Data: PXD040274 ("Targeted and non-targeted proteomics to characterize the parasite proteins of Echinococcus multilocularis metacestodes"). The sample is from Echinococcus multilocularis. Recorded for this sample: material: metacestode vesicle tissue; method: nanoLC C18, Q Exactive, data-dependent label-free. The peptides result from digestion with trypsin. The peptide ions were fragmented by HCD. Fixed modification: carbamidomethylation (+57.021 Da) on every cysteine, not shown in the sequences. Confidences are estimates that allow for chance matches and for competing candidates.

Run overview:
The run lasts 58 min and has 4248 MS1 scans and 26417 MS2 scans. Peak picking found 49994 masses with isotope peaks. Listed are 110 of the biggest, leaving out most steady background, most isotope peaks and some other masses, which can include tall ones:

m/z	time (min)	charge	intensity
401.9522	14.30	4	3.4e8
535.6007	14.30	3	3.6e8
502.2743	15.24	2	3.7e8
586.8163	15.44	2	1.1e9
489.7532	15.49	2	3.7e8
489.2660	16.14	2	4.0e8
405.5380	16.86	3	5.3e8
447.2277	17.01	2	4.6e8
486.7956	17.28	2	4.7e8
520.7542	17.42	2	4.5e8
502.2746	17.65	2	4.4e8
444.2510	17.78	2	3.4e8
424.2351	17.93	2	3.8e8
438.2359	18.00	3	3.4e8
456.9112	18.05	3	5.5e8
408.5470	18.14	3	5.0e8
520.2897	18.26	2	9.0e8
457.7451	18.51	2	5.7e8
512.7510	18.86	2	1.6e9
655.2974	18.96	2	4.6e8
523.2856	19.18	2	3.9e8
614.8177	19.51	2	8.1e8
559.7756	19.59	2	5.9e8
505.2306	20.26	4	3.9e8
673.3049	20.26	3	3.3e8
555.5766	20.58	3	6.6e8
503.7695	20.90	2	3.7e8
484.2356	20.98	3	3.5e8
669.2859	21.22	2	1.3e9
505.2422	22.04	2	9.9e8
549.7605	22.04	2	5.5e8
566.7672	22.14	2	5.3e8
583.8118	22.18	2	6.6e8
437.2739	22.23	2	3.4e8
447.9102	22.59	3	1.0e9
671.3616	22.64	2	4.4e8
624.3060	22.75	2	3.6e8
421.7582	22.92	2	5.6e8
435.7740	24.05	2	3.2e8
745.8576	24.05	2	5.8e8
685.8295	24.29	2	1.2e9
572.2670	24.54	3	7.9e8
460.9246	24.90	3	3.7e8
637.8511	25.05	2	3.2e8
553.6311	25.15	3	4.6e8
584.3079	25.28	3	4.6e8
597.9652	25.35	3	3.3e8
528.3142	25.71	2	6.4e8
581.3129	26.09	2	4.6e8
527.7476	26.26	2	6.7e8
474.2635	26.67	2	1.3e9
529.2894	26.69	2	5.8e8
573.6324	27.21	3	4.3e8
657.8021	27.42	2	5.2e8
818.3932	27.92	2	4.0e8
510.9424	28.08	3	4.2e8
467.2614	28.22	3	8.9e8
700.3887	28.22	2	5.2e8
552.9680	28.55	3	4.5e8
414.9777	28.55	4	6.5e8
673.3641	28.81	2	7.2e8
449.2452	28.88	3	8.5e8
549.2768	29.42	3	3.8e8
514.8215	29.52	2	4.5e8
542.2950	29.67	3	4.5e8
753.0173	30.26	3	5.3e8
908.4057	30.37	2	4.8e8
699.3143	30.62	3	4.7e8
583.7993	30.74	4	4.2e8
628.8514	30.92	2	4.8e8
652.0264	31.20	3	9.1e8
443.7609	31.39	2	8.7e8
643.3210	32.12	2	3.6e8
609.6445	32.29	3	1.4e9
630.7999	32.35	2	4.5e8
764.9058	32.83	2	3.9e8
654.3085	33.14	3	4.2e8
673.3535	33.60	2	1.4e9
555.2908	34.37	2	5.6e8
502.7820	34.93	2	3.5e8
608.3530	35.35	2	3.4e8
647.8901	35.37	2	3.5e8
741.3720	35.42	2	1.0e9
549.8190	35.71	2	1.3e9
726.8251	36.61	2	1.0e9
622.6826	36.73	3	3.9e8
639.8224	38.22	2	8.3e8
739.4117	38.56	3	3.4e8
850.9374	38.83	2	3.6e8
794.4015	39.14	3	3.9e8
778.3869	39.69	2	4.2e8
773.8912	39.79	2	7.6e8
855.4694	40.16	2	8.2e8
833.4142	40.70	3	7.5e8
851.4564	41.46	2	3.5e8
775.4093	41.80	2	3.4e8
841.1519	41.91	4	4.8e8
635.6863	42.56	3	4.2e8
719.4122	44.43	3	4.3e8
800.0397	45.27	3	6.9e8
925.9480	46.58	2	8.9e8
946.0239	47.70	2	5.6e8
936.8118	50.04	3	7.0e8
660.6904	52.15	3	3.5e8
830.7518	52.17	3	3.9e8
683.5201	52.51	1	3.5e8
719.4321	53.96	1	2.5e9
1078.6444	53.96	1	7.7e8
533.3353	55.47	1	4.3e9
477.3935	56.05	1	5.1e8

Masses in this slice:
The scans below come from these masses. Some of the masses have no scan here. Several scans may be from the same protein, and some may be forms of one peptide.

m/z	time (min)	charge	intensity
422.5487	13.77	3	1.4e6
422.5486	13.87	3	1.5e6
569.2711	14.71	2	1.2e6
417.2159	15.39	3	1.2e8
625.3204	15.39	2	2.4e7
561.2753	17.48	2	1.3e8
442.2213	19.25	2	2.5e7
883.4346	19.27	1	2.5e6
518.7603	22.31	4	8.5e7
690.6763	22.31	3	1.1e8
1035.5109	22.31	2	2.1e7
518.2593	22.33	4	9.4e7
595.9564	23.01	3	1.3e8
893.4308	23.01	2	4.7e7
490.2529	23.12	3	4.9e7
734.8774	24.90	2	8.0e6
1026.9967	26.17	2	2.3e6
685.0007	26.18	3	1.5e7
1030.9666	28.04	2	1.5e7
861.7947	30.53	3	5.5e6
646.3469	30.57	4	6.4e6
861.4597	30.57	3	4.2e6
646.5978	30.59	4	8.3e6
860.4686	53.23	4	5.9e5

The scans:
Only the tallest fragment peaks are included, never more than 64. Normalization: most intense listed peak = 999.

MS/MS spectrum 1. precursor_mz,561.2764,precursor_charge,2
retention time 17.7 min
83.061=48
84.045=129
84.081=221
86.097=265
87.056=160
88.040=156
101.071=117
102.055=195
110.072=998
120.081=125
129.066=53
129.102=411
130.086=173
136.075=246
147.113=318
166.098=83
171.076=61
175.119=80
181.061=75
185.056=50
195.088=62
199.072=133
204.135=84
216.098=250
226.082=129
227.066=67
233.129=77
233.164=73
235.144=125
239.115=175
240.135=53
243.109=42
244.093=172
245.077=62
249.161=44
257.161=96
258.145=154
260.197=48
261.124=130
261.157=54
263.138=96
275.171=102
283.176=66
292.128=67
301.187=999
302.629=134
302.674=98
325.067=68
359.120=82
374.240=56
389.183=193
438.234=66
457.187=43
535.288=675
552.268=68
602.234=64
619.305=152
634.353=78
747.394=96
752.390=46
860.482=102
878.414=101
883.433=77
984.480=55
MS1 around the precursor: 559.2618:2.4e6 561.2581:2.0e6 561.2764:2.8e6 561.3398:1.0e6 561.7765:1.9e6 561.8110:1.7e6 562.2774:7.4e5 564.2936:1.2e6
Annotated peaks:
y1 +K: 147.11
y2 +L: 260.20
y3 +N: 374.24
y6 +SYQ: 752.39
y7 +M: 883.43
y8 +T: 984.48
b2 +HT: 239.12
b4 +MS: 457.19
y1-H2O: 129.10
y1-NH3: 130.09
b5-H2O: 602.23
precursor-H2O^2+: 552.27
Q-NH3 immonium: 84.05
K-NH3 immonium: 84.08
L/I immonium: 86.10
N immonium: 87.06
Q immonium: 101.07
H immonium: 110.07
Y immonium: 136.08
Rank 1: HTMSYQNLK
ID confidence: 0.99
Probable second peptide in the scan: NEDEVPYQK, 2+, precursor 561.26. Ions: b2 244.09, y2 275.17, b3 359.12, y3 438.23, y4 535.29, y5 634.35

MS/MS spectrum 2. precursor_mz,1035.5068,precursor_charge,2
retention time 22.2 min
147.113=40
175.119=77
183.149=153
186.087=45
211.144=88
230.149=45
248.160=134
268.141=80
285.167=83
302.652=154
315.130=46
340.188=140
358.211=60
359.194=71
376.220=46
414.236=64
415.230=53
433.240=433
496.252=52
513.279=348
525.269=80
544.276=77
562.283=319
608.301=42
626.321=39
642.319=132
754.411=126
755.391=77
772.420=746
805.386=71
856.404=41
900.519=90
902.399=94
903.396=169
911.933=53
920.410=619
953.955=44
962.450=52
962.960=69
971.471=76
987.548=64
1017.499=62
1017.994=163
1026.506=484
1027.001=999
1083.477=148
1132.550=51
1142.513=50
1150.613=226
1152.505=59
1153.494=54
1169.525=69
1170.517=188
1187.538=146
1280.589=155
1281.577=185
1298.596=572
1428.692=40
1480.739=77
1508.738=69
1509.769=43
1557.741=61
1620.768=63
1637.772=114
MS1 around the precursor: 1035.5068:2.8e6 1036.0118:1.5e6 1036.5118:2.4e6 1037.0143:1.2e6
Annotated peaks:
y1 +K: 147.11
y2 +T: 248.16
y3 +Q: 376.22
y4 +G: 433.24
y5 +E: 562.28
y7 +PI: 772.42
y8 +K: 900.52
y9 +S: 987.55
y10 +Y: 1150.61
y12 +YD: 1428.69
y13 +E: 1557.74
y16^2+ +RID: 971.47
b2 +QR: 285.17
b4 +ID: 513.28
b5 +E: 642.32
b6 +Y: 805.39
b7 +D: 920.41
b8 +Y: 1083.48
b9 +S: 1170.52
b10 +K: 1298.60
b12 +PI: 1508.74
b13 +E: 1637.77
b15^2+ +GQ: 911.93
b16^2+ +T: 962.45
y2-H2O: 230.15
y3-H2O: 358.21
y3-NH3: 359.19
y4-H2O: 415.23
y5-H2O: 544.28
y7-H2O: 754.41
y7-NH3: 755.39
y16-NH3^2+: 962.96
b2-NH3: 268.14
b4-NH3: 496.25
b7-H2O: 902.40
b7-NH3: 903.40
b9-H2O: 1152.51
b9-NH3: 1153.49
b10-H2O: 1280.59
b10-NH3: 1281.58
b13-NH3: 1620.77
b16-NH3^2+: 953.96
a9: 1142.51
a12: 1480.74
precursor-H2O^2+: 1026.51
precursor-NH3^2+: 1027.00
int. PI-CO: 183.15
int. GQ: 186.09
int. PI: 211.14
int. EGQ: 315.13
int. PIE: 340.19
int. PIEGQ: 525.27
Rank 1: QRIDEYDYSKPIEGQTK
ID confidence: 0.99

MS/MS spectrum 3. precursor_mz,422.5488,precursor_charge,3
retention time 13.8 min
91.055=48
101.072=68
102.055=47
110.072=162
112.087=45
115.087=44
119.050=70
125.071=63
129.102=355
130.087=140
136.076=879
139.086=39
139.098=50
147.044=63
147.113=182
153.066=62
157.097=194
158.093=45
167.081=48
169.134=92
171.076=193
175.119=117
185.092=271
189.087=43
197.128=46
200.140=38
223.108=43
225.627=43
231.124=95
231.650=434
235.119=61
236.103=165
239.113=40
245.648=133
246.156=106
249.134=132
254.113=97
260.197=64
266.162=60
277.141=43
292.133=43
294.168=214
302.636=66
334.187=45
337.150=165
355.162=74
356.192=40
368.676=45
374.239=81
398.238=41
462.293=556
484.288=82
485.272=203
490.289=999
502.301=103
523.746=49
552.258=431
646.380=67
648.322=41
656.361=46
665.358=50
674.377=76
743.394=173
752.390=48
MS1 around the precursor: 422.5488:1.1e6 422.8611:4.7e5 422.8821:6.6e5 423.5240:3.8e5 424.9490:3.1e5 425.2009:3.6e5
Compared with scan 1, the neutral mass is about 144.09 Da heavier. The peaks in common include scan 1's y1, y2, y3 and y6.
Annotated peaks:
y1 +K: 147.11
y2 +L: 260.20
y3 +N: 374.24
y4 +Q: 502.30
y5 +Y: 665.36
y6 +S: 752.39
b2 +KH: 266.16
y1-H2O: 129.10
y1-NH3: 130.09
y4-H2O: 484.29
y4-NH3: 485.27
b2-NH3: 249.13
b2-NH3^2+: 125.07
b5-H2O^2+: 292.13
int. QNL: 356.19
Q immonium: 101.07
H immonium: 110.07
Y immonium: 136.08
Rank 1: KHTM(+15.99)SYQNLK
ID confidence: 0.99

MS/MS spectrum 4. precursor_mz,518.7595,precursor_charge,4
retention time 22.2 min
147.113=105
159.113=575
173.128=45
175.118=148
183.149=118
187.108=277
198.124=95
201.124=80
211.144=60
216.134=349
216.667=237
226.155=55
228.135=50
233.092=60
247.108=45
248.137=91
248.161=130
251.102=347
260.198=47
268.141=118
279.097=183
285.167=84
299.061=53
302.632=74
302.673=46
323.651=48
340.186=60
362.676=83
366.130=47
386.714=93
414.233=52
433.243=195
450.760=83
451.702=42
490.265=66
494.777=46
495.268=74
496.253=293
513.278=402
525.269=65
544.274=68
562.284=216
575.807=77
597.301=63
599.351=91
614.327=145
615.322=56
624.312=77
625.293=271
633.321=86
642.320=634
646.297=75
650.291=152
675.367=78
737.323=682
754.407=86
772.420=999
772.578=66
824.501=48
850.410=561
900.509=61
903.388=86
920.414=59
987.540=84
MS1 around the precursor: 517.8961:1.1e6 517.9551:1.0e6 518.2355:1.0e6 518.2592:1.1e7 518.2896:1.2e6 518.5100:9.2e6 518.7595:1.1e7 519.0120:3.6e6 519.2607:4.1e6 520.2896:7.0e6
Annotated peaks:
y1 +K: 147.11
y2 +T: 248.16
y4 +GQ: 433.24
y5 +E: 562.28
y6 +I: 675.37
y7 +P: 772.42
y7^2+: 386.71
y8 +K: 900.51
y8^2+: 450.76
y9 +S: 987.54
y10^2+ +Y: 575.81
y11^2+ +D: 633.32
b2 +QR: 285.17
b4 +ID: 513.28
b5 +E: 642.32
b7 +YD: 920.41
y5-H2O: 544.27
y7-H2O: 754.41
b2-NH3: 268.14
b4-H2O: 495.27
b4-NH3: 496.25
b4-H2O^2+: 248.14
b5-H2O: 624.31
b5-NH3: 625.29
b7-NH3: 903.39
b7-H2O^2+: 451.70
a5: 614.33
int. PI-CO: 183.15
int. SK-H2O: 198.12
int. PI: 211.14
int. SK: 216.13
int. KP: 226.16
int. YS-H2O: 233.09
int. YS: 251.10
int. YD: 279.10
int. PIE: 340.19
int. DYS: 366.13
int. PIEGQ: 525.27
Rank 1: QRIDEYDYSKPIEGQTK selected as M+2
ID confidence: 0.99

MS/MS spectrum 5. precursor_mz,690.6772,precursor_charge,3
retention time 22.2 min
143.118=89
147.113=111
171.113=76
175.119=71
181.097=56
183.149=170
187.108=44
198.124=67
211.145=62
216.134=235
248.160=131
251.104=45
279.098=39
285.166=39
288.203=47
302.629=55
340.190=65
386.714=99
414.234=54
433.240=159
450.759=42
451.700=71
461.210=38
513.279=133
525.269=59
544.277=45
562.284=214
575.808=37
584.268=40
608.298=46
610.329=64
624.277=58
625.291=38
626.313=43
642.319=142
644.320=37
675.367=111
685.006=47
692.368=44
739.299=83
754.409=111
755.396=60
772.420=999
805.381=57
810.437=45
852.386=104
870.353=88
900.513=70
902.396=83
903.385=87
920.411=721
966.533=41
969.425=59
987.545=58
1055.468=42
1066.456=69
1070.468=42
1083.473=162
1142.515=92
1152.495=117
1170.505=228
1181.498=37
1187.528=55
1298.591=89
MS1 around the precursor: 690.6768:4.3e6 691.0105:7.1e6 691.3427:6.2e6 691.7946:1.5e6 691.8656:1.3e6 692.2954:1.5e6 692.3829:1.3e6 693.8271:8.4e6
The same neutral mass as scan 2, at another charge and at about the same time. Recurring here: scan 2's b10, y1, y2, y4, y5, y7, y8 and y9.
Annotated peaks:
y1 +K: 147.11
y2 +T: 248.16
y4 +GQ: 433.24
y5 +E: 562.28
y6 +I: 675.37
y7 +P: 772.42
y7^2+: 386.71
y8 +K: 900.51
y8^2+: 450.76
y9 +S: 987.55
y10^2+ +Y: 575.81
b2 +QR: 285.17
b4 +ID: 513.28
b5 +E: 642.32
b6 +Y: 805.38
b7 +D: 920.41
b8 +Y: 1083.47
b9 +S: 1170.51
b10 +K: 1298.59
y5-H2O: 544.28
y7-H2O: 754.41
y7-NH3: 755.40
b5-NH3: 625.29
b7-H2O: 902.40
b7-NH3: 903.39
b7-H2O^2+: 451.70
b8-NH3: 1066.46
b9-H2O: 1152.50
a9: 1142.52
precursor-NH3^3+: 685.01
int. PI-CO: 183.15
int. SK-H2O: 198.12
int. PI: 211.15
int. SK: 216.13
int. YS: 251.10
int. YD: 279.10
int. PIEGQ: 525.27
int. PIEGQT: 626.31
Rank 1: QRIDEYDYSKPIEGQTK
ID confidence: 0.99

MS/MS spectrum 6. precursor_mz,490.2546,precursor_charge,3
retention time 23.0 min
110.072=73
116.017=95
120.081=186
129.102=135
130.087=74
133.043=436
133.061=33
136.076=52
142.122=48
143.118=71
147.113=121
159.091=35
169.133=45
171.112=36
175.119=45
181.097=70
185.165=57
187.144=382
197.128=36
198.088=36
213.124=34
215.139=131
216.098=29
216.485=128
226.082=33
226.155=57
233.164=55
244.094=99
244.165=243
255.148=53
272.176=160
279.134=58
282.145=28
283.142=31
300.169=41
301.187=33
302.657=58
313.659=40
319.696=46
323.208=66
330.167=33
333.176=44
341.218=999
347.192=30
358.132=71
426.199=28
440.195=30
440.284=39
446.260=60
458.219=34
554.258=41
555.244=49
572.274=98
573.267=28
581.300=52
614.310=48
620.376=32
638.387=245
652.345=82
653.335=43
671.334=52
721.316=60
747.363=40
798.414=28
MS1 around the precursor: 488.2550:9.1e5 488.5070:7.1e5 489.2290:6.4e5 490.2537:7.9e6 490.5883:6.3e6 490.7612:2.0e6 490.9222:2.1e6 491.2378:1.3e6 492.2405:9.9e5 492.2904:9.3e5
Annotated peaks:
y1 +K: 147.11
y2 +P: 244.17
y3 +P: 341.22
y3^2+: 171.11
y4 +V: 440.28
y6 +PT: 638.39
y6^2+: 319.70
y7 +C: 798.41
b2 +TL: 215.14
b3 +D: 330.17
b4 +Q: 458.22
b5 +N: 572.27
b6 +V: 671.33
y1-H2O: 129.10
y1-NH3: 130.09
y2-H2O: 226.16
y3-H2O: 323.21
y6-H2O: 620.38
b2-H2O: 197.13
b5-H2O: 554.26
b5-NH3: 555.24
b6-H2O: 653.34
a2: 187.14
int. DQ-CO: 216.10
int. DQ: 244.09
int. DQN: 358.13
C(cam) immonium: 133.04
Rank 1: TLDQNVCPTVPPK
ID confidence: 0.99

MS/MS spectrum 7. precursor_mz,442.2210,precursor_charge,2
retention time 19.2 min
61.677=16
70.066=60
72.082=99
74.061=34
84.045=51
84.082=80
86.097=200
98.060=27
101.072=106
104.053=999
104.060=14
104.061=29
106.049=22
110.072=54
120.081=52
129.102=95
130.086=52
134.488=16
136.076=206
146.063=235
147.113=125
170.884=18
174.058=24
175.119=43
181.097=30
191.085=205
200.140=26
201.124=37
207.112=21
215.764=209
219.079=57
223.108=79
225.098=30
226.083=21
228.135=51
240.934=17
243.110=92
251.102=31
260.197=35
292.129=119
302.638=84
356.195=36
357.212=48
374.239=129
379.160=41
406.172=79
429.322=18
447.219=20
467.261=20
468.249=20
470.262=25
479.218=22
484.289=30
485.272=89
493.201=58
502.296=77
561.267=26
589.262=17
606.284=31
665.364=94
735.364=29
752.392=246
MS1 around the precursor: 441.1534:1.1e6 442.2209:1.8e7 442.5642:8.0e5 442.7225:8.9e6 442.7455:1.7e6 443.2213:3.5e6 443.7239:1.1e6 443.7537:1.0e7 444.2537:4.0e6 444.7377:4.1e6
Against scan 1, this peptide measures about 238.11 Da lighter. Recurring here: scan 1's y1, y2, y3 and y6. Moved by the same mass: that scan's b4 to 219.08 (b2 here).
Annotated peaks:
y1 +K: 147.11
y2 +L: 260.20
y3 +N: 374.24
y4 +Q: 502.30
y5 +Y: 665.36
y6 +S: 752.39
b2 +MS: 219.08
y1-H2O: 129.10
y1-NH3: 130.09
y3-NH3: 357.21
y4-H2O: 484.29
y4-NH3: 485.27
y6-NH3: 735.36
a2: 191.09
int. NL-CO: 200.14
int. SY-CO: 223.11
int. NL: 228.14
int. QN: 243.11
int. SY: 251.10
int. YQ: 292.13
int. QNL: 356.20
int. SYQ: 379.16
int. YQN: 406.17
int. SYQN: 493.20
Q-NH3 immonium: 84.05
K-NH3 immonium: 84.08
L/I immonium: 86.10
Q immonium: 101.07
M immonium: 104.05
Y immonium: 136.08
Rank 1: MSYQNLK
ID confidence: 0.99

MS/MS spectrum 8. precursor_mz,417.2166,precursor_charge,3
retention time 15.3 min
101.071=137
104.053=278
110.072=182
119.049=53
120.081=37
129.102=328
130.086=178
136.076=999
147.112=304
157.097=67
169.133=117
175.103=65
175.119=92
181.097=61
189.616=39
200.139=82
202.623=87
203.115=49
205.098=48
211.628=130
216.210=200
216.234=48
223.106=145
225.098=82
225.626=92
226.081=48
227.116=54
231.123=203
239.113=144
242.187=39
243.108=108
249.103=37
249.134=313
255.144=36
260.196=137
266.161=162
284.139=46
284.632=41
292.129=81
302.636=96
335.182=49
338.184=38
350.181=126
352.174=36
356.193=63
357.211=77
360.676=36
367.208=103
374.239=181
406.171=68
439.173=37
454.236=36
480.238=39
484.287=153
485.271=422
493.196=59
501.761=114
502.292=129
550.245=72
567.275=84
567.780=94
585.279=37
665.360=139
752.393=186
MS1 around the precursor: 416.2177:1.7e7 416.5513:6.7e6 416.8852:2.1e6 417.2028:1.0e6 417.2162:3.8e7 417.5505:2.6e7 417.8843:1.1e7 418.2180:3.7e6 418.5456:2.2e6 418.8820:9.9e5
Against scan 3, this peptide measures about 16.00 Da lighter. Shared peaks include scan 3's b2, y1, y2, y3, y4, y5 and y6.
Annotated peaks:
y1 +K: 147.11
y2 +L: 260.20
y3 +N: 374.24
y4 +Q: 502.29
y5 +Y: 665.36
y6 +S: 752.39
b2 +KH: 266.16
b3 +T: 367.21
b5 +MS: 585.28
y1-H2O: 129.10
y1-NH3: 130.09
y2-H2O: 242.19
y3-NH3: 357.21
y4-H2O: 484.29
y4-NH3: 485.27
b2-NH3: 249.13
b3-NH3: 350.18
b3-H2O^2+: 175.10
b4-H2O: 480.24
b5-H2O^2+: 284.14
b5-NH3^2+: 284.63
int. HT: 239.11
int. QN: 243.11
int. YQ: 292.13
int. QNL: 356.19
int. YQN: 406.17
Q immonium: 101.07
M immonium: 104.05
H immonium: 110.07
Y immonium: 136.08
Rank 1: KHTMSYQNLK
ID confidence: 0.99

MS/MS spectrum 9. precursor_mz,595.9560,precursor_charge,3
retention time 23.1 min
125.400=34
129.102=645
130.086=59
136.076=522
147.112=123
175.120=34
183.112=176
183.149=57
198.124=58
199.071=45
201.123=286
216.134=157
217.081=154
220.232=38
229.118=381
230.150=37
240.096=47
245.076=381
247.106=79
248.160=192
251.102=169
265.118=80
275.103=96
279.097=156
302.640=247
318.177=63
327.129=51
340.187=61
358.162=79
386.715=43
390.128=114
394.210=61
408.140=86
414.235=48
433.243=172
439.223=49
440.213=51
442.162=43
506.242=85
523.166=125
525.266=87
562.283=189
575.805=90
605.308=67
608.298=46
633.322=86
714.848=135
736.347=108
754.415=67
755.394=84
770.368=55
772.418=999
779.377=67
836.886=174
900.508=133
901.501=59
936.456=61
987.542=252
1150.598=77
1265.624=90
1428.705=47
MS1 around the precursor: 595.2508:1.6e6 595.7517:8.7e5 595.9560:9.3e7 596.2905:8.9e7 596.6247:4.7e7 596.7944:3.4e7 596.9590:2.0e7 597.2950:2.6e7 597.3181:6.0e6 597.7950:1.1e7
Compared with scan 2, this peptide measures about 284.15 Da lighter. Recurring here: that scan's y2, y4, y5, y7, y8, y9, y10 and y12. Shifted by that mass: scan 2's b5 to 358.16 (b3 here).
Annotated peaks:
y1 +K: 147.11
y2 +T: 248.16
y4 +GQ: 433.24
y5 +E: 562.28
y7 +PI: 772.42
y7^2+: 386.72
y8 +K: 900.51
y9 +S: 987.54
y10 +Y: 1150.60
y10^2+: 575.81
y11 +D: 1265.62
y11^2+: 633.32
y12 +Y: 1428.71
y12^2+: 714.85
y13^2+ +E: 779.38
y14^2+ +D: 836.89
b2 +ID: 229.12
b3 +E: 358.16
y1-H2O: 129.10
y1-NH3: 130.09
y2-H2O: 230.15
y7-H2O: 754.42
y7-NH3: 755.39
y13-H2O^2+: 770.37
a2: 201.12
int. SK-H2O: 198.12
int. SK: 216.13
int. DE-CO: 217.08
int. DE: 245.08
int. YS: 251.10
int. YD: 279.10
int. PIE: 340.19
int. DEY-H2O: 390.13
int. DEY: 408.14
int. YDY: 442.16
int. DEYD: 523.17
int. PIEGQ: 525.27
Y immonium: 136.08
Rank 1: IDEYDYSKPIEGQTK
ID confidence: 0.99
Probable second peptide in the scan: QQSIMVGMGNK, 2+, precursor 596.79. Ions: y3 318.18, y5 506.24, y6 605.31, y7 736.35, y9 936.46

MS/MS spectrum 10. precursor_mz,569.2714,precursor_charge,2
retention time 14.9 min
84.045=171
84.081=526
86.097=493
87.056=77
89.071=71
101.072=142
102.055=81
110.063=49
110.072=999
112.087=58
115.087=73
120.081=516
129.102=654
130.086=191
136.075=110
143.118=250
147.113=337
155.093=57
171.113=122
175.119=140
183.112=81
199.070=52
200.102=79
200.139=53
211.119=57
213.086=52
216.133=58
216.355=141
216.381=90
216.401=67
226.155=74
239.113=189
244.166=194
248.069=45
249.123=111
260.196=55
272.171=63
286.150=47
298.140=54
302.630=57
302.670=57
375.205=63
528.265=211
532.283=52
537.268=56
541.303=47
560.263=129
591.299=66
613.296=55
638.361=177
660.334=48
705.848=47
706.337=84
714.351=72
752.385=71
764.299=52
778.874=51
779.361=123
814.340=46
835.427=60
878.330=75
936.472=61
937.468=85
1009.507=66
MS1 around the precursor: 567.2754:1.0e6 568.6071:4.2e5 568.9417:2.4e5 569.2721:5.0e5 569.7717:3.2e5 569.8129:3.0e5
Against scan 1, the neutral mass is about 15.99 Da heavier. Recurring here: scan 1's b2, y1, y2 and y6.
Annotated peaks:
y1 +K: 147.11
y2 +L: 260.20
y6: 752.39
b2 +HT: 239.11
b6: 764.30
b7 +N: 878.33
y1-H2O: 129.10
y1-NH3: 130.09
y7-CH4SO: 835.43
y8-CH4SO: 936.47
b7-CH4SO: 814.34
a2: 211.12
precursor-CH4SO^2+: 537.27
precursor-H2O^2+: 560.26
Q-NH3 immonium: 84.05
K-NH3 immonium: 84.08
L/I immonium: 86.10
N immonium: 87.06
Q immonium: 101.07
H immonium: 110.07
Y immonium: 136.08
Rank 1: HTM(+15.99)SYQNLK
ID confidence: 0.99

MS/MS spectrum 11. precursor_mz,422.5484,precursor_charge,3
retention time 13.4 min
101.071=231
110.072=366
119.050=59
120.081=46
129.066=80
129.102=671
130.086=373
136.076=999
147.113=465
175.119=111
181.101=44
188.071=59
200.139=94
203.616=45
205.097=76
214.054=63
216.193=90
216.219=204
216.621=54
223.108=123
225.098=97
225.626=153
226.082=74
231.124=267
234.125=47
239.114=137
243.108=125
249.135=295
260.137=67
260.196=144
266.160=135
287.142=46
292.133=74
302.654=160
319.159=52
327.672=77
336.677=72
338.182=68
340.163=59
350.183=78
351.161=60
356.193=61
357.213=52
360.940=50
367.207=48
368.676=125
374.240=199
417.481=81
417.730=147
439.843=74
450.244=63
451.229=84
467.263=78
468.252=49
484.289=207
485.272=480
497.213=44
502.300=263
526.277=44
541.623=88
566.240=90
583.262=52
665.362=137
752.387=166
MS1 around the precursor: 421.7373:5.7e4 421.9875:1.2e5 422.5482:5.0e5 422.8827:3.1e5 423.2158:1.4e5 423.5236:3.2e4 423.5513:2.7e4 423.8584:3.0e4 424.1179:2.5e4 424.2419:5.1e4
The same precursor as scan 3 and at about the same time. Recurring here: that scan's b2, y1, y2, y3, y4, y5 and y6.
Annotated peaks:
y1 +K: 147.11
y2 +L: 260.20
y3 +N: 374.24
y4 +Q: 502.30
y5 +Y: 665.36
y6 +S: 752.39
b2 +KH: 266.16
b3 +T: 367.21
y1-H2O: 129.10
y1-NH3: 130.09
y3-NH3: 357.21
y4-H2O: 484.29
y4-NH3: 485.27
b2-NH3: 249.14
b3-NH3: 350.18
b4-CH4SO: 450.24
b4-NH3: 497.21
b5-H2O: 583.26
b5-H2O^2+: 292.13
int. HT: 239.11
int. QN: 243.11
int. QNL: 356.19
Q immonium: 101.07
H immonium: 110.07
Y immonium: 136.08
Rank 1: KHTM(+15.99)SYQNLK
ID confidence: 0.99

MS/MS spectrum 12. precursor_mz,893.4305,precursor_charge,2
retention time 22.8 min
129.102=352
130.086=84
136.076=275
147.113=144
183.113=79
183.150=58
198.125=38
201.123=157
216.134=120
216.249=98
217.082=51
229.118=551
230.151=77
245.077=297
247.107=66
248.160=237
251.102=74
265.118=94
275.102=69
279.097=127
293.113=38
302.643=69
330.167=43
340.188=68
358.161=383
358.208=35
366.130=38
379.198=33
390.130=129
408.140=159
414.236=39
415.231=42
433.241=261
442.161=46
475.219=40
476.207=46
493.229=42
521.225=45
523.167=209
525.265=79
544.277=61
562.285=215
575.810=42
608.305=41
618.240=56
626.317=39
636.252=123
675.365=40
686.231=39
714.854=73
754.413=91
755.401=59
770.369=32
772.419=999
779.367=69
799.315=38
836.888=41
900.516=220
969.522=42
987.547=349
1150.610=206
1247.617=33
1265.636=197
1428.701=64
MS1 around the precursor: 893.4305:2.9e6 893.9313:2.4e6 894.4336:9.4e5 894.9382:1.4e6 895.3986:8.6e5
The same neutral mass as scan 9, at another charge and at about the same time. The peaks in common include scan 9's y8, y9, y10, y10^2+, y11, y12, y12^2+ and y14^2+.
Annotated peaks:
y1 +K: 147.11
y2 +T: 248.16
y4 +GQ: 433.24
y5 +E: 562.29
y6 +I: 675.37
y7 +P: 772.42
y8 +K: 900.52
y9 +S: 987.55
y10 +Y: 1150.61
y10^2+: 575.81
y11 +D: 1265.64
y12 +Y: 1428.70
y12^2+: 714.85
y14^2+ +DE: 836.89
b2 +ID: 229.12
b3 +E: 358.16
b4 +Y: 521.23
b5 +D: 636.25
b6 +Y: 799.32
y1-H2O: 129.10
y1-NH3: 130.09
y2-H2O: 230.15
y3-H2O: 358.21
y4-H2O: 415.23
y5-H2O: 544.28
y7-H2O: 754.41
y7-NH3: 755.40
y11-H2O: 1247.62
y13-H2O^2+: 770.37
b5-H2O: 618.24
a2: 201.12
a3: 330.17
a4: 493.23
int. SK-H2O: 198.13
int. SK: 216.13
int. DE-CO: 217.08
int. DE: 245.08
int. YS: 251.10
int. EY-CO: 265.12
int. EY-H2O: 275.10
int. YD: 279.10
int. EY: 293.11
int. PIE: 340.19
int. DYS: 366.13
int. YSK: 379.20
int. DEY-H2O: 390.13
int. DEY: 408.14
int. YDY: 442.16
int. DEYD: 523.17
int. PIEGQ: 525.27
int. PIEGQT: 626.32
Y immonium: 136.08
Rank 1: IDEYDYSKPIEGQTK
ID confidence: 0.99

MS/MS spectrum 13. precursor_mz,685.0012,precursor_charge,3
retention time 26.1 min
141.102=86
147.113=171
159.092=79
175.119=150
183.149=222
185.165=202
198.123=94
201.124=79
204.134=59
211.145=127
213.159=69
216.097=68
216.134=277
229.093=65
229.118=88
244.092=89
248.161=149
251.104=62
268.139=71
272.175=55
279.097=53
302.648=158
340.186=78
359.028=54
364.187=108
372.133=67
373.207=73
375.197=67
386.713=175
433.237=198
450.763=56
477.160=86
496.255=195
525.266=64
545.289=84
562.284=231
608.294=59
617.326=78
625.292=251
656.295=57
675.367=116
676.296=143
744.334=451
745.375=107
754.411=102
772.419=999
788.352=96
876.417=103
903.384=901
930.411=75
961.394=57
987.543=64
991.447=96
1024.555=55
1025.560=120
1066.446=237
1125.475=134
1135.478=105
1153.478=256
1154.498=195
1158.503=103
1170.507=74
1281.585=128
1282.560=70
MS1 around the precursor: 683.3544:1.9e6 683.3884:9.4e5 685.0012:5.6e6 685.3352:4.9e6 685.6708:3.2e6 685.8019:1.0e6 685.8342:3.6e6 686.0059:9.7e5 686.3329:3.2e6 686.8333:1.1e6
Against scan 2, the neutral mass is about 17.02 Da lighter. Recurring here: that scan's y1, y2, y4, y5, y7 and y9. Shifted by that mass: scan 2's b4 to 496.26, b5 to 625.29, b6 to 788.35, b7 to 903.38, b8 to 1066.45.
Annotated peaks:
y1 +K: 147.11
y2 +T: 248.16
y4 +GQ: 433.24
y5 +E: 562.28
y6 +I: 675.37
y7 +P: 772.42
y7^2+: 386.71
y8^2+ +K: 450.76
y9 +S: 987.54
b2 +(-17.03)-QR: 268.14
b4 +ID: 496.26
b5 +E: 625.29
b6 +Y: 788.35
b7 +D: 903.38
b8 +Y: 1066.45
b9 +S: 1153.48
b10 +K: 1281.59
y7-H2O: 754.41
b9-H2O: 1135.48
int. PI-CO: 183.15
int. SK-H2O: 198.12
int. ID-CO: 201.12
int. PI: 211.15
int. SK: 216.13
int. ID: 229.12
int. YS: 251.10
int. YD: 279.10
int. PIE: 340.19
int. PIEGQ: 525.27
Rank 1: (-17.03)-QRIDEYDYSKPIEGQTK
ID confidence: 0.99
Probable second peptide in the scan: VINNWPCNPEK, 2+, precursor 685.83. Ions: b2 213.16, y3 373.21, y6 744.33, y7 930.41, y9 1158.50

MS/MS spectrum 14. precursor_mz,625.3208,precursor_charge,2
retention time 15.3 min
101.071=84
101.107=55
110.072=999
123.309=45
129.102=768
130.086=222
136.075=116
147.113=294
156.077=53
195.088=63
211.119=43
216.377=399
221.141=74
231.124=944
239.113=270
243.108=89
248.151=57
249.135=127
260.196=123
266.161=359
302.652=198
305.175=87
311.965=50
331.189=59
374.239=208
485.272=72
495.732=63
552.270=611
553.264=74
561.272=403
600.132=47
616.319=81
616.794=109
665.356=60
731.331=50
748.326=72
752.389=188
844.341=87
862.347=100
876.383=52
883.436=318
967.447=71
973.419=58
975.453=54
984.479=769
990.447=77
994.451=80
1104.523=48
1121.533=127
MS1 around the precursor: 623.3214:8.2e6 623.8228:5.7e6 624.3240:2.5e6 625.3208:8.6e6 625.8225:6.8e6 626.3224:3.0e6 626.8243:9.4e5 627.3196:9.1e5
The same neutral mass as scan 8, in a different charge state and at about the same time. Shared peaks include scan 8's b2, y1, y2, y3, y5 and y6.
Annotated peaks:
y1 +K: 147.11
y2 +L: 260.20
y3 +N: 374.24
y5 +YQ: 665.36
y6 +S: 752.39
y7 +M: 883.44
y8 +T: 984.48
y9 +H: 1121.53
y9^2+: 561.27
b2 +KH: 266.16
b8: 990.45
b8^2+: 495.73
b9^2+ +L: 552.27
y1-H2O: 129.10
y1-NH3: 130.09
y4-NH3: 485.27
y8-NH3: 967.45
y9-NH3: 1104.52
b2-H2O: 248.15
b2-NH3: 249.14
b6-NH3: 731.33
b8-NH3: 973.42
a1: 101.11
precursor-H2O^2+: 616.32
int. HT-CO: 211.12
int. HT: 239.11
int. QN: 243.11
Q immonium: 101.07
H immonium: 110.07
Y immonium: 136.08
Rank 1: KHTMSYQNLK
ID confidence: 0.99

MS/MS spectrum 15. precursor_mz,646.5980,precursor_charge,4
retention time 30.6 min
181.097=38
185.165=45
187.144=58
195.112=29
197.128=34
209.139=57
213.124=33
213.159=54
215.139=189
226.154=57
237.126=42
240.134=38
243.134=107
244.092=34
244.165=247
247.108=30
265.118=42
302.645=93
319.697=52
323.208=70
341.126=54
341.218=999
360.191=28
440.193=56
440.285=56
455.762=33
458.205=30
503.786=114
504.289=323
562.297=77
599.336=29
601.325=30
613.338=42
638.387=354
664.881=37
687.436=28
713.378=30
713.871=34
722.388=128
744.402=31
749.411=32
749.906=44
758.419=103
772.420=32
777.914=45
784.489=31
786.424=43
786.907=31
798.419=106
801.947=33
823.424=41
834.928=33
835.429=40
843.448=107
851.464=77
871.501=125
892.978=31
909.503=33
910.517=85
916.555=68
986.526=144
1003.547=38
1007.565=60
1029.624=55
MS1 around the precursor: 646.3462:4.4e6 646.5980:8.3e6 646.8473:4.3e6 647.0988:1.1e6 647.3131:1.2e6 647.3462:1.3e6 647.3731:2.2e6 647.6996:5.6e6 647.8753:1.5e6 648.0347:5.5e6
Annotated peaks:
y2 +PK: 244.17
y3 +P: 341.22
y4 +V: 440.29
y6 +PT: 638.39
y6^2+: 319.70
y7 +C: 798.42
b2 +LE: 243.13
b4 +YR: 562.30
b6 +PV: 758.42
b7 +I: 871.50
b8 +D: 986.53
b11^2+ +KTL: 664.88
b12^2+ +D: 722.39
b13^2+ +Q: 786.42
b14^2+ +N: 843.45
b15^2+ +V: 892.98
y2-H2O: 226.15
y3-H2O: 323.21
b10-H2O^2+: 599.34
b13-NH3^2+: 777.91
b14-NH3^2+: 834.93
a2: 215.14
int. VI-CO: 185.17
int. PP: 195.11
int. PV: 197.13
int. VI: 213.16
int. DQ: 244.09
int. VCPT: 458.21
b14-NH3^2+ isotope: 835.43
Rank 1: LEYRPVIDKTLDQNVCPTVPPK selected as M+1
ID confidence: 0.99

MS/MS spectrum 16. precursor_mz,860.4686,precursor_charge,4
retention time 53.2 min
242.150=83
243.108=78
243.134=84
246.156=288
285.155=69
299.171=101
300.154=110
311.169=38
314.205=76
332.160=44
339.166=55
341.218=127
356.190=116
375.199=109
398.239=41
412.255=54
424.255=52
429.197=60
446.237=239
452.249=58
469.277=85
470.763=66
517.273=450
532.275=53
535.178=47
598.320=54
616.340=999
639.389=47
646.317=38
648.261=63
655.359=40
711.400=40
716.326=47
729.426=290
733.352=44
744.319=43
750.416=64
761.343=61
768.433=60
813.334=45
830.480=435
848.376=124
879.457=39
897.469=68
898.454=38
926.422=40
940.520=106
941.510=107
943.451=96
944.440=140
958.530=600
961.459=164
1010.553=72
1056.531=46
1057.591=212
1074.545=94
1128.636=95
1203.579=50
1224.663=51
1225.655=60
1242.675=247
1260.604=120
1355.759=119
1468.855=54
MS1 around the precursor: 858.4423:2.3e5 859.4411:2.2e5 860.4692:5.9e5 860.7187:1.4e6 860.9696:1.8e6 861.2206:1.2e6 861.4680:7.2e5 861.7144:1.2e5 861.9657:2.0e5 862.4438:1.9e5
Annotated peaks:
y2 +AR: 246.16
y3 +E: 375.20
y4 +A: 446.24
y5 +A: 517.27
y6 +V: 616.34
y7 +I: 729.43
y8 +T: 830.48
y9 +Q: 958.53
y10 +V: 1057.59
y11 +A: 1128.64
y12 +N: 1242.68
y13 +I: 1355.76
y14 +L: 1468.86
b3 +SLI: 314.21
b4 +W(+31.99): 532.28
b5 +N: 646.32
b6 +S: 733.35
b7 +D: 848.38
b8 +L: 961.46
b9 +I: 1074.55
b10 +E: 1203.58
b11 +G: 1260.60
y9-H2O: 940.52
y9-NH3: 941.51
y9-H2O^2+: 470.76
y12-H2O: 1224.66
y12-NH3: 1225.66
b6-NH3: 716.33
b8-H2O: 943.45
b8-NH3: 944.44
b9-H2O: 1056.53
int. LQ: 242.15
int. QN: 243.11
int. IE: 243.13
int. NAV: 285.16
int. INA: 299.17
int. IEG: 300.15
int. IW(+31.99): 332.16
int. NLL: 341.22
int. LQN: 356.19
int. INAV: 398.24
int. LINA: 412.26
int. EGLE: 429.20
int. LQNL: 469.28
int. W(+31.99)NSD: 535.18
Rank 1: SLIW(+31.99)NSDLIEGLELQNLLINAVQTIVAAEAR
ID confidence: 0.90

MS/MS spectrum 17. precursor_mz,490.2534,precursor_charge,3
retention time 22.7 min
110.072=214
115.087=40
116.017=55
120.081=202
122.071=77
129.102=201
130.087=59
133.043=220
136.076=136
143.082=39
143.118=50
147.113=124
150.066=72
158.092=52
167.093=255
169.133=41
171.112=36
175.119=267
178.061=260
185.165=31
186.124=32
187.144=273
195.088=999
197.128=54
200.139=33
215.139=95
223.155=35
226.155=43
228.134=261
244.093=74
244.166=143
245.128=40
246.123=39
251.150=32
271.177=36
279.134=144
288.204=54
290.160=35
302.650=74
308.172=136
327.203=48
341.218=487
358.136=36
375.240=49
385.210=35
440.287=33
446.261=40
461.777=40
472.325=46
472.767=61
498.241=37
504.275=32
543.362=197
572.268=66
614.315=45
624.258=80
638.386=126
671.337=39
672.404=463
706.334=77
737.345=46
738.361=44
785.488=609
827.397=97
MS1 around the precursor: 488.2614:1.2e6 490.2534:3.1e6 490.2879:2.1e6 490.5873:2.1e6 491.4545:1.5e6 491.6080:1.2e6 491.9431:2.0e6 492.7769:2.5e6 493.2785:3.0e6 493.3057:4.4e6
Same precursor as scan 6 and at about the same time. Shared peaks include that scan's b5, b6, y1, y2, y3, y3^2+, y4 and y6.
Annotated peaks:
y1 +K: 147.11
y2 +P: 244.17
y3 +P: 341.22
y3^2+: 171.11
y4 +V: 440.29
y6 +PT: 638.39
b2 +TL: 215.14
b5 +DQN: 572.27
b6 +V: 671.34
y1-H2O: 129.10
y1-NH3: 130.09
y2-H2O: 226.16
b2-H2O: 197.13
a2: 187.14
C(cam) immonium: 133.04
Rank 1: TLDQNVCPTVPPK
ID confidence: 0.99

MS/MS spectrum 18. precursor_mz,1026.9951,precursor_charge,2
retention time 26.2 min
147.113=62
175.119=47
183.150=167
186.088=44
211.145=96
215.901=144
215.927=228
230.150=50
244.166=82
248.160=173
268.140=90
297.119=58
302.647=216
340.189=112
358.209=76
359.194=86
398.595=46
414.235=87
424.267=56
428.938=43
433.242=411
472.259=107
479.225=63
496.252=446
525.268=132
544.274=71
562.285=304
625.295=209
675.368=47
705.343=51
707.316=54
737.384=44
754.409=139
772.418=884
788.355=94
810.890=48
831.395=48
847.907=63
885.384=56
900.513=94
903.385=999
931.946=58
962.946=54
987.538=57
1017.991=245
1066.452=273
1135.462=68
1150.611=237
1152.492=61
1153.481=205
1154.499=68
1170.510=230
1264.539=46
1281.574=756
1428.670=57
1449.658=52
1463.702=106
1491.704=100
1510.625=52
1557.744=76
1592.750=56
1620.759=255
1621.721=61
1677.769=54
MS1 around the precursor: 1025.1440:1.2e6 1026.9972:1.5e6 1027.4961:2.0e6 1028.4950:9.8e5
Same neutral mass as scan 13, at another charge and at about the same time. Recurring here: that scan's b10, y1, y2, y4, y5, y6, y7 and y9.
Annotated peaks:
y1 +K: 147.11
y2 +T: 248.16
y4 +GQ: 433.24
y5 +E: 562.29
y6 +I: 675.37
y7 +P: 772.42
y8 +K: 900.51
y9 +S: 987.54
y10 +Y: 1150.61
y13 +EYD: 1557.74
b2 +(-17.03)-QR: 268.14
b4 +ID: 496.25
b5 +E: 625.30
b6 +Y: 788.36
b7 +D: 903.39
b8 +Y: 1066.45
b9 +S: 1153.48
b10 +K: 1281.57
b12 +PI: 1491.70
b13 +E: 1620.76
b13^2+: 810.89
b14 +G: 1677.77
y2-H2O: 230.15
y3-H2O: 358.21
y3-NH3: 359.19
y5-H2O: 544.27
y7-H2O: 754.41
b4-NH3: 479.23
b7-H2O: 885.38
b9-H2O: 1135.46
b10-NH3: 1264.54
a13: 1592.75
precursor-H2O^2+: 1017.99
int. PI-CO: 183.15
int. GQ: 186.09
int. PI: 211.15
int. PIE: 340.19
int. PIEGQ: 525.27
Rank 1: (-17.03)-QRIDEYDYSKPIEGQTK
ID confidence: 0.99

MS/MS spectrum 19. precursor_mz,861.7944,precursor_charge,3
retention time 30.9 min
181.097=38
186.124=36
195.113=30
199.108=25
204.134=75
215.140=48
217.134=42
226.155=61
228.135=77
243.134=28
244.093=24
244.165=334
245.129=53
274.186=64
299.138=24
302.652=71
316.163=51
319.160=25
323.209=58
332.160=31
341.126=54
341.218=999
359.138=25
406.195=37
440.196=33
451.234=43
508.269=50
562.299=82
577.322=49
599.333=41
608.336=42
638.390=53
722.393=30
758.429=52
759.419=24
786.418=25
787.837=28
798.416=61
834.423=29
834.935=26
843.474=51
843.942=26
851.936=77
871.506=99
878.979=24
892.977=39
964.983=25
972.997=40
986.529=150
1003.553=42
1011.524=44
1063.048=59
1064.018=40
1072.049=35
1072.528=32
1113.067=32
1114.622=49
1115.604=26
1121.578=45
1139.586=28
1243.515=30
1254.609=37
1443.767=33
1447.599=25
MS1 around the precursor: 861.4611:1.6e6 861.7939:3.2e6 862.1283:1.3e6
Annotated peaks:
y2 +PK: 244.17
y3 +P: 341.22
y6 +PTV: 638.39
y7 +C: 798.42
y9 +NV: 1011.52
y10 +Q: 1139.59
y11 +D: 1254.61
b2 +LE: 243.13
b3 +Y: 406.20
b4 +R: 562.30
b6 +PV: 758.43
b7 +I: 871.51
b8 +D: 986.53
b9 +K: 1114.62
b10^2+ +T: 608.34
b12 +LD: 1443.77
b12^2+: 722.39
b13^2+ +Q: 786.42
b15^2+ +NV: 892.98
b16^2+ +C: 973.00
b18^2+ +PT: 1072.05
b19^2+ +V: 1121.58
y2-H2O: 226.16
y3-H2O: 323.21
b10-H2O^2+: 599.33
b14-NH3^2+: 834.94
b18-H2O^2+: 1063.05
b19-NH3^2+: 1113.07
a2: 215.14
int. PT-H2O: 181.10
int. PP: 195.11
int. PT: 199.11
int. DQ: 244.09
int. CPT-H2O: 341.13
int. CPT: 359.14
Rank 1: LEYRPVIDKTLDQNVCPTVPPK selected as M+1
ID confidence: 0.99

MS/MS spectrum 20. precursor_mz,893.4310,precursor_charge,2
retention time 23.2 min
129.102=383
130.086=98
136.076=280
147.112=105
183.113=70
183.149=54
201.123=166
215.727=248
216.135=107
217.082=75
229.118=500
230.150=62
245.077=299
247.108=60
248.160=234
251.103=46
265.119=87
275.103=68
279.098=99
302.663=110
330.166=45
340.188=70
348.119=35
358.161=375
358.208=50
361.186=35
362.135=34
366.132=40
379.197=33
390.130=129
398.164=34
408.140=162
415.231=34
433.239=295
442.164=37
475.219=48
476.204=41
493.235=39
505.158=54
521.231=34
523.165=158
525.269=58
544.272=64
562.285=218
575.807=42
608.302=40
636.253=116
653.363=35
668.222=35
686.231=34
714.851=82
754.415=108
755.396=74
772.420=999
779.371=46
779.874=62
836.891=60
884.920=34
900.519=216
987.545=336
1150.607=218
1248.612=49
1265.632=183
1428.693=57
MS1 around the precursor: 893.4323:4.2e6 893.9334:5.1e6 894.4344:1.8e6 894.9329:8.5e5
The same precursor as scan 12 and at about the same time. The peaks in common include that scan's y8, y9, y10, y10^2+, y11, y12, y12^2+ and y14^2+.
Annotated peaks:
y1 +K: 147.11
y2 +T: 248.16
y4 +GQ: 433.24
y5 +E: 562.29
y7 +PI: 772.42
y8 +K: 900.52
y9 +S: 987.55
y10 +Y: 1150.61
y10^2+: 575.81
y11 +D: 1265.63
y12 +Y: 1428.69
y12^2+: 714.85
y13^2+ +E: 779.37
y14^2+ +D: 836.89
b2 +ID: 229.12
b3 +E: 358.16
b4 +Y: 521.23
b5 +D: 636.25
y1-H2O: 129.10
y1-NH3: 130.09
y2-H2O: 230.15
y3-H2O: 358.21
y4-H2O: 415.23
y5-H2O: 544.27
y7-H2O: 754.42
y7-NH3: 755.40
y11-NH3: 1248.61
a2: 201.12
a3: 330.17
precursor-NH3^2+: 884.92
int. SK: 216.14
int. DE-CO: 217.08
int. DE: 245.08
int. YS: 251.10
int. YD: 279.10
int. PIE: 340.19
int. DYS-H2O: 348.12
int. YSK-H2O: 361.19
int. DYS: 366.13
int. YSK: 379.20
int. DEY-H2O: 390.13
int. DEY: 408.14
int. YDY: 442.16
int. DEYD: 523.17
int. PIEGQ: 525.27
Y immonium: 136.08
y13^2+ isotope: 779.87
Rank 1: IDEYDYSKPIEGQTK
ID confidence: 0.99

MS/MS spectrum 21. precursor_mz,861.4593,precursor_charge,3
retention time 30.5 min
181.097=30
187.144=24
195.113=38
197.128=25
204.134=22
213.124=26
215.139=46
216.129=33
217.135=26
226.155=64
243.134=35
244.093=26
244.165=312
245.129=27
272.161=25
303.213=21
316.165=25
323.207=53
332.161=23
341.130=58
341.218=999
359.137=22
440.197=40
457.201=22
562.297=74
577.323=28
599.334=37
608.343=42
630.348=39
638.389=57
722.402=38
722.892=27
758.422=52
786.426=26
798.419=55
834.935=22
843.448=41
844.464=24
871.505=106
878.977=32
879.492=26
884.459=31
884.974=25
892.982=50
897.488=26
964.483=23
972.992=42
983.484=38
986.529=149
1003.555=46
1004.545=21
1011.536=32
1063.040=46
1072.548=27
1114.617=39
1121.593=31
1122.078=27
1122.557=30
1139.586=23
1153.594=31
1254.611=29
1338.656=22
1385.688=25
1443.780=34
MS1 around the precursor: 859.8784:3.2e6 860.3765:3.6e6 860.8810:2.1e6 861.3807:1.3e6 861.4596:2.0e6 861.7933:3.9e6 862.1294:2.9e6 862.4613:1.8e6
Against scan 6, the neutral mass is about 1113.61 Da heavier. Recurring here: that scan's y2, y3, y6 and y7. Moved by the same mass: scan 6's b3 to 1443.78 (b12 here).
Annotated peaks:
y2 +PK: 244.17
y3 +P: 341.22
y6 +PTV: 638.39
y7 +C: 798.42
y8 +V: 897.49
y9 +N: 1011.54
y10 +Q: 1139.59
y11 +D: 1254.61
b2 +LE: 243.13
b4 +YR: 562.30
b6 +PV: 758.42
b7 +I: 871.51
b8 +D: 986.53
b9 +K: 1114.62
b10^2+ +T: 608.34
b12 +LD: 1443.78
b12^2+: 722.40
b13^2+ +Q: 786.43
b14^2+ +N: 843.45
b15^2+ +V: 892.98
b16^2+ +C: 972.99
b19^2+ +PTV: 1121.59
y2-H2O: 226.16
y3-H2O: 323.21
y10-NH3: 1122.56
b10-H2O^2+: 599.33
b14-NH3^2+: 834.94
b15-NH3^2+: 884.46
b16-NH3^2+: 964.48
b18-H2O^2+: 1063.04
a2: 215.14
int. PP: 195.11
int. PV: 197.13
int. DQ: 244.09
int. CPT-H2O: 341.13
int. CPT: 359.14
Rank 1: LEYRPVIDKTLDQNVCPTVPPK
ID confidence: 0.99

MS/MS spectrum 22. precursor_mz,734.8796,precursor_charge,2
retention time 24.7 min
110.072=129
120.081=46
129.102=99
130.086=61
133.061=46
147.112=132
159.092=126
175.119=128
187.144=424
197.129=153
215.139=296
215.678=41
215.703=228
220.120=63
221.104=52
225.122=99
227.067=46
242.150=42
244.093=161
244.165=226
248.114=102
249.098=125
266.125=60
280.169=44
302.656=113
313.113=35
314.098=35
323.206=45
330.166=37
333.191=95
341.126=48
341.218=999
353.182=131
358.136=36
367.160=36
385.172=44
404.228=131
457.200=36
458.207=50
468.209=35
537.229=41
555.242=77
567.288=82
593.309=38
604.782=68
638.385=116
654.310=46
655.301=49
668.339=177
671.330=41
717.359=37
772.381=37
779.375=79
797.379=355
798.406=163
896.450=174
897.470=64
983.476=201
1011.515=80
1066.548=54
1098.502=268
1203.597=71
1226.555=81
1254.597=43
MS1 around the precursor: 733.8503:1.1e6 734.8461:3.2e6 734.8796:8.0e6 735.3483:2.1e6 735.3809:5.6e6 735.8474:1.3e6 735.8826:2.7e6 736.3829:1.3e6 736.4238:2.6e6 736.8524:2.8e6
Same neutral mass as scan 6, in a different charge state, but 2 min later. The peaks in common include that scan's b2, b3, b6, y1, y2, y3, y6 and y7.
Annotated peaks:
y1 +K: 147.11
y2 +P: 244.17
y3 +P: 341.22
y6 +PTV: 638.39
y7 +C: 798.41
y8 +V: 897.47
y9 +N: 1011.52
y11 +DQ: 1254.60
b2 +TL: 215.14
b3 +D: 330.17
b6 +QNV: 671.33
y1-H2O: 129.10
y1-NH3: 130.09
y3-H2O: 323.21
b2-H2O: 197.13
b5-NH3: 555.24
b6-NH3: 654.31
a2: 187.14
int. DQ: 244.09
int. DQN: 358.14
int. DQNV: 457.20
int. VCPT: 458.21
Rank 1: TLDQNVCPTVPPK
ID confidence: 0.99
Probable second peptide in the scan: ELQDSVETYTQR, 2+, precursor 734.85. Ions: y1 175.12, y4 567.29, y6 797.38, y7 896.45, y8 983.48, y9 1098.50, y10 1226.56

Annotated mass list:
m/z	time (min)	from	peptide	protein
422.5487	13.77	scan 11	KHTM(+15.99)SYQNLK	Succinate dehydrogenase [ubiquinone] flavoprotein subunit, mitochondrial (A0A068Y498)
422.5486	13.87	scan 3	KHTM(+15.99)SYQNLK	Succinate dehydrogenase [ubiquinone] flavoprotein subunit, mitochondrial (A0A068Y498)
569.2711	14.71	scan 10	HTM(+15.99)SYQNLK	Succinate dehydrogenase [ubiquinone] flavoprotein subunit, mitochondrial (A0A068Y498)
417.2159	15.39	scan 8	KHTMSYQNLK	Succinate dehydrogenase [ubiquinone] flavoprotein subunit, mitochondrial (A0A068Y498)
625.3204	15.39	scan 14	KHTMSYQNLK	Succinate dehydrogenase [ubiquinone] flavoprotein subunit, mitochondrial (A0A068Y498)
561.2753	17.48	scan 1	HTMSYQNLK	Succinate dehydrogenase [ubiquinone] flavoprotein subunit, mitochondrial (A0A068Y498)
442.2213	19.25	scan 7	MSYQNLK	Succinate dehydrogenase [ubiquinone] flavoprotein subunit, mitochondrial (A0A068Y498)
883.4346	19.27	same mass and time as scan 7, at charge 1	MSYQNLK	Succinate dehydrogenase [ubiquinone] flavoprotein subunit, mitochondrial (A0A068Y498)
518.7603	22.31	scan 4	QRIDEYDYSKPIEGQTK selected as M+2	Succinate dehydrogenase [ubiquinone] flavoprotein subunit, mitochondrial (A0A068Y498)
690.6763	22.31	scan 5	QRIDEYDYSKPIEGQTK	Succinate dehydrogenase [ubiquinone] flavoprotein subunit, mitochondrial (A0A068Y498)
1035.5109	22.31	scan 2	QRIDEYDYSKPIEGQTK	Succinate dehydrogenase [ubiquinone] flavoprotein subunit, mitochondrial (A0A068Y498)
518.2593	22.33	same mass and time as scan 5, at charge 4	QRIDEYDYSKPIEGQTK	Succinate dehydrogenase [ubiquinone] flavoprotein subunit, mitochondrial (A0A068Y498)
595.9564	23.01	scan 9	IDEYDYSKPIEGQTK	Succinate dehydrogenase [ubiquinone] flavoprotein subunit, mitochondrial (A0A068Y498)
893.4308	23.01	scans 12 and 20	IDEYDYSKPIEGQTK	Succinate dehydrogenase [ubiquinone] flavoprotein subunit, mitochondrial (A0A068Y498)
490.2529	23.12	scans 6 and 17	TLDQNVCPTVPPK	Succinate dehydrogenase [ubiquinone] flavoprotein subunit, mitochondrial (A0A068Y498)
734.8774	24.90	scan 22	TLDQNVCPTVPPK	Succinate dehydrogenase [ubiquinone] flavoprotein subunit, mitochondrial (A0A068Y498)
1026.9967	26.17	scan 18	(-17.03)-QRIDEYDYSKPIEGQTK	Succinate dehydrogenase [ubiquinone] flavoprotein subunit, mitochondrial (A0A068Y498)
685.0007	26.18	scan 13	(-17.03)-QRIDEYDYSKPIEGQTK	Succinate dehydrogenase [ubiquinone] flavoprotein subunit, mitochondrial (A0A068Y498)
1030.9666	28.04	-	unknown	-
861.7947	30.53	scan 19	LEYRPVIDKTLDQNVCPTVPPK selected as M+1	Succinate dehydrogenase [ubiquinone] flavoprotein subunit, mitochondrial (A0A068Y498)
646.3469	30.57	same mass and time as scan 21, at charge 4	LEYRPVIDKTLDQNVCPTVPPK	Succinate dehydrogenase [ubiquinone] flavoprotein subunit, mitochondrial (A0A068Y498)
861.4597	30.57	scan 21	LEYRPVIDKTLDQNVCPTVPPK	Succinate dehydrogenase [ubiquinone] flavoprotein subunit, mitochondrial (A0A068Y498)
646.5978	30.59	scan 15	LEYRPVIDKTLDQNVCPTVPPK selected as M+1	Succinate dehydrogenase [ubiquinone] flavoprotein subunit, mitochondrial (A0A068Y498)
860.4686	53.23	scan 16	SLIW(+31.99)NSDLIEGLELQNLLINAVQTIVAAEAR	Succinate dehydrogenase [ubiquinone] flavoprotein subunit, mitochondrial (A0A068Y498)

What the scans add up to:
- Scans 1, 2, 3, 4, 5, 6, 7, 8, 9, 10, 11, 12, 13, 14, 15, 16, 17, 18, 19, 20, 21 and 22: 8 peptides of Succinate dehydrogenase [ubiquinone] flavoprotein subunit, mitochondrial (EmuJ_000422600, A0A068Y498). These scans cover residues 552-582, 596-612, 621-630 and 636-657 of its 661 residues.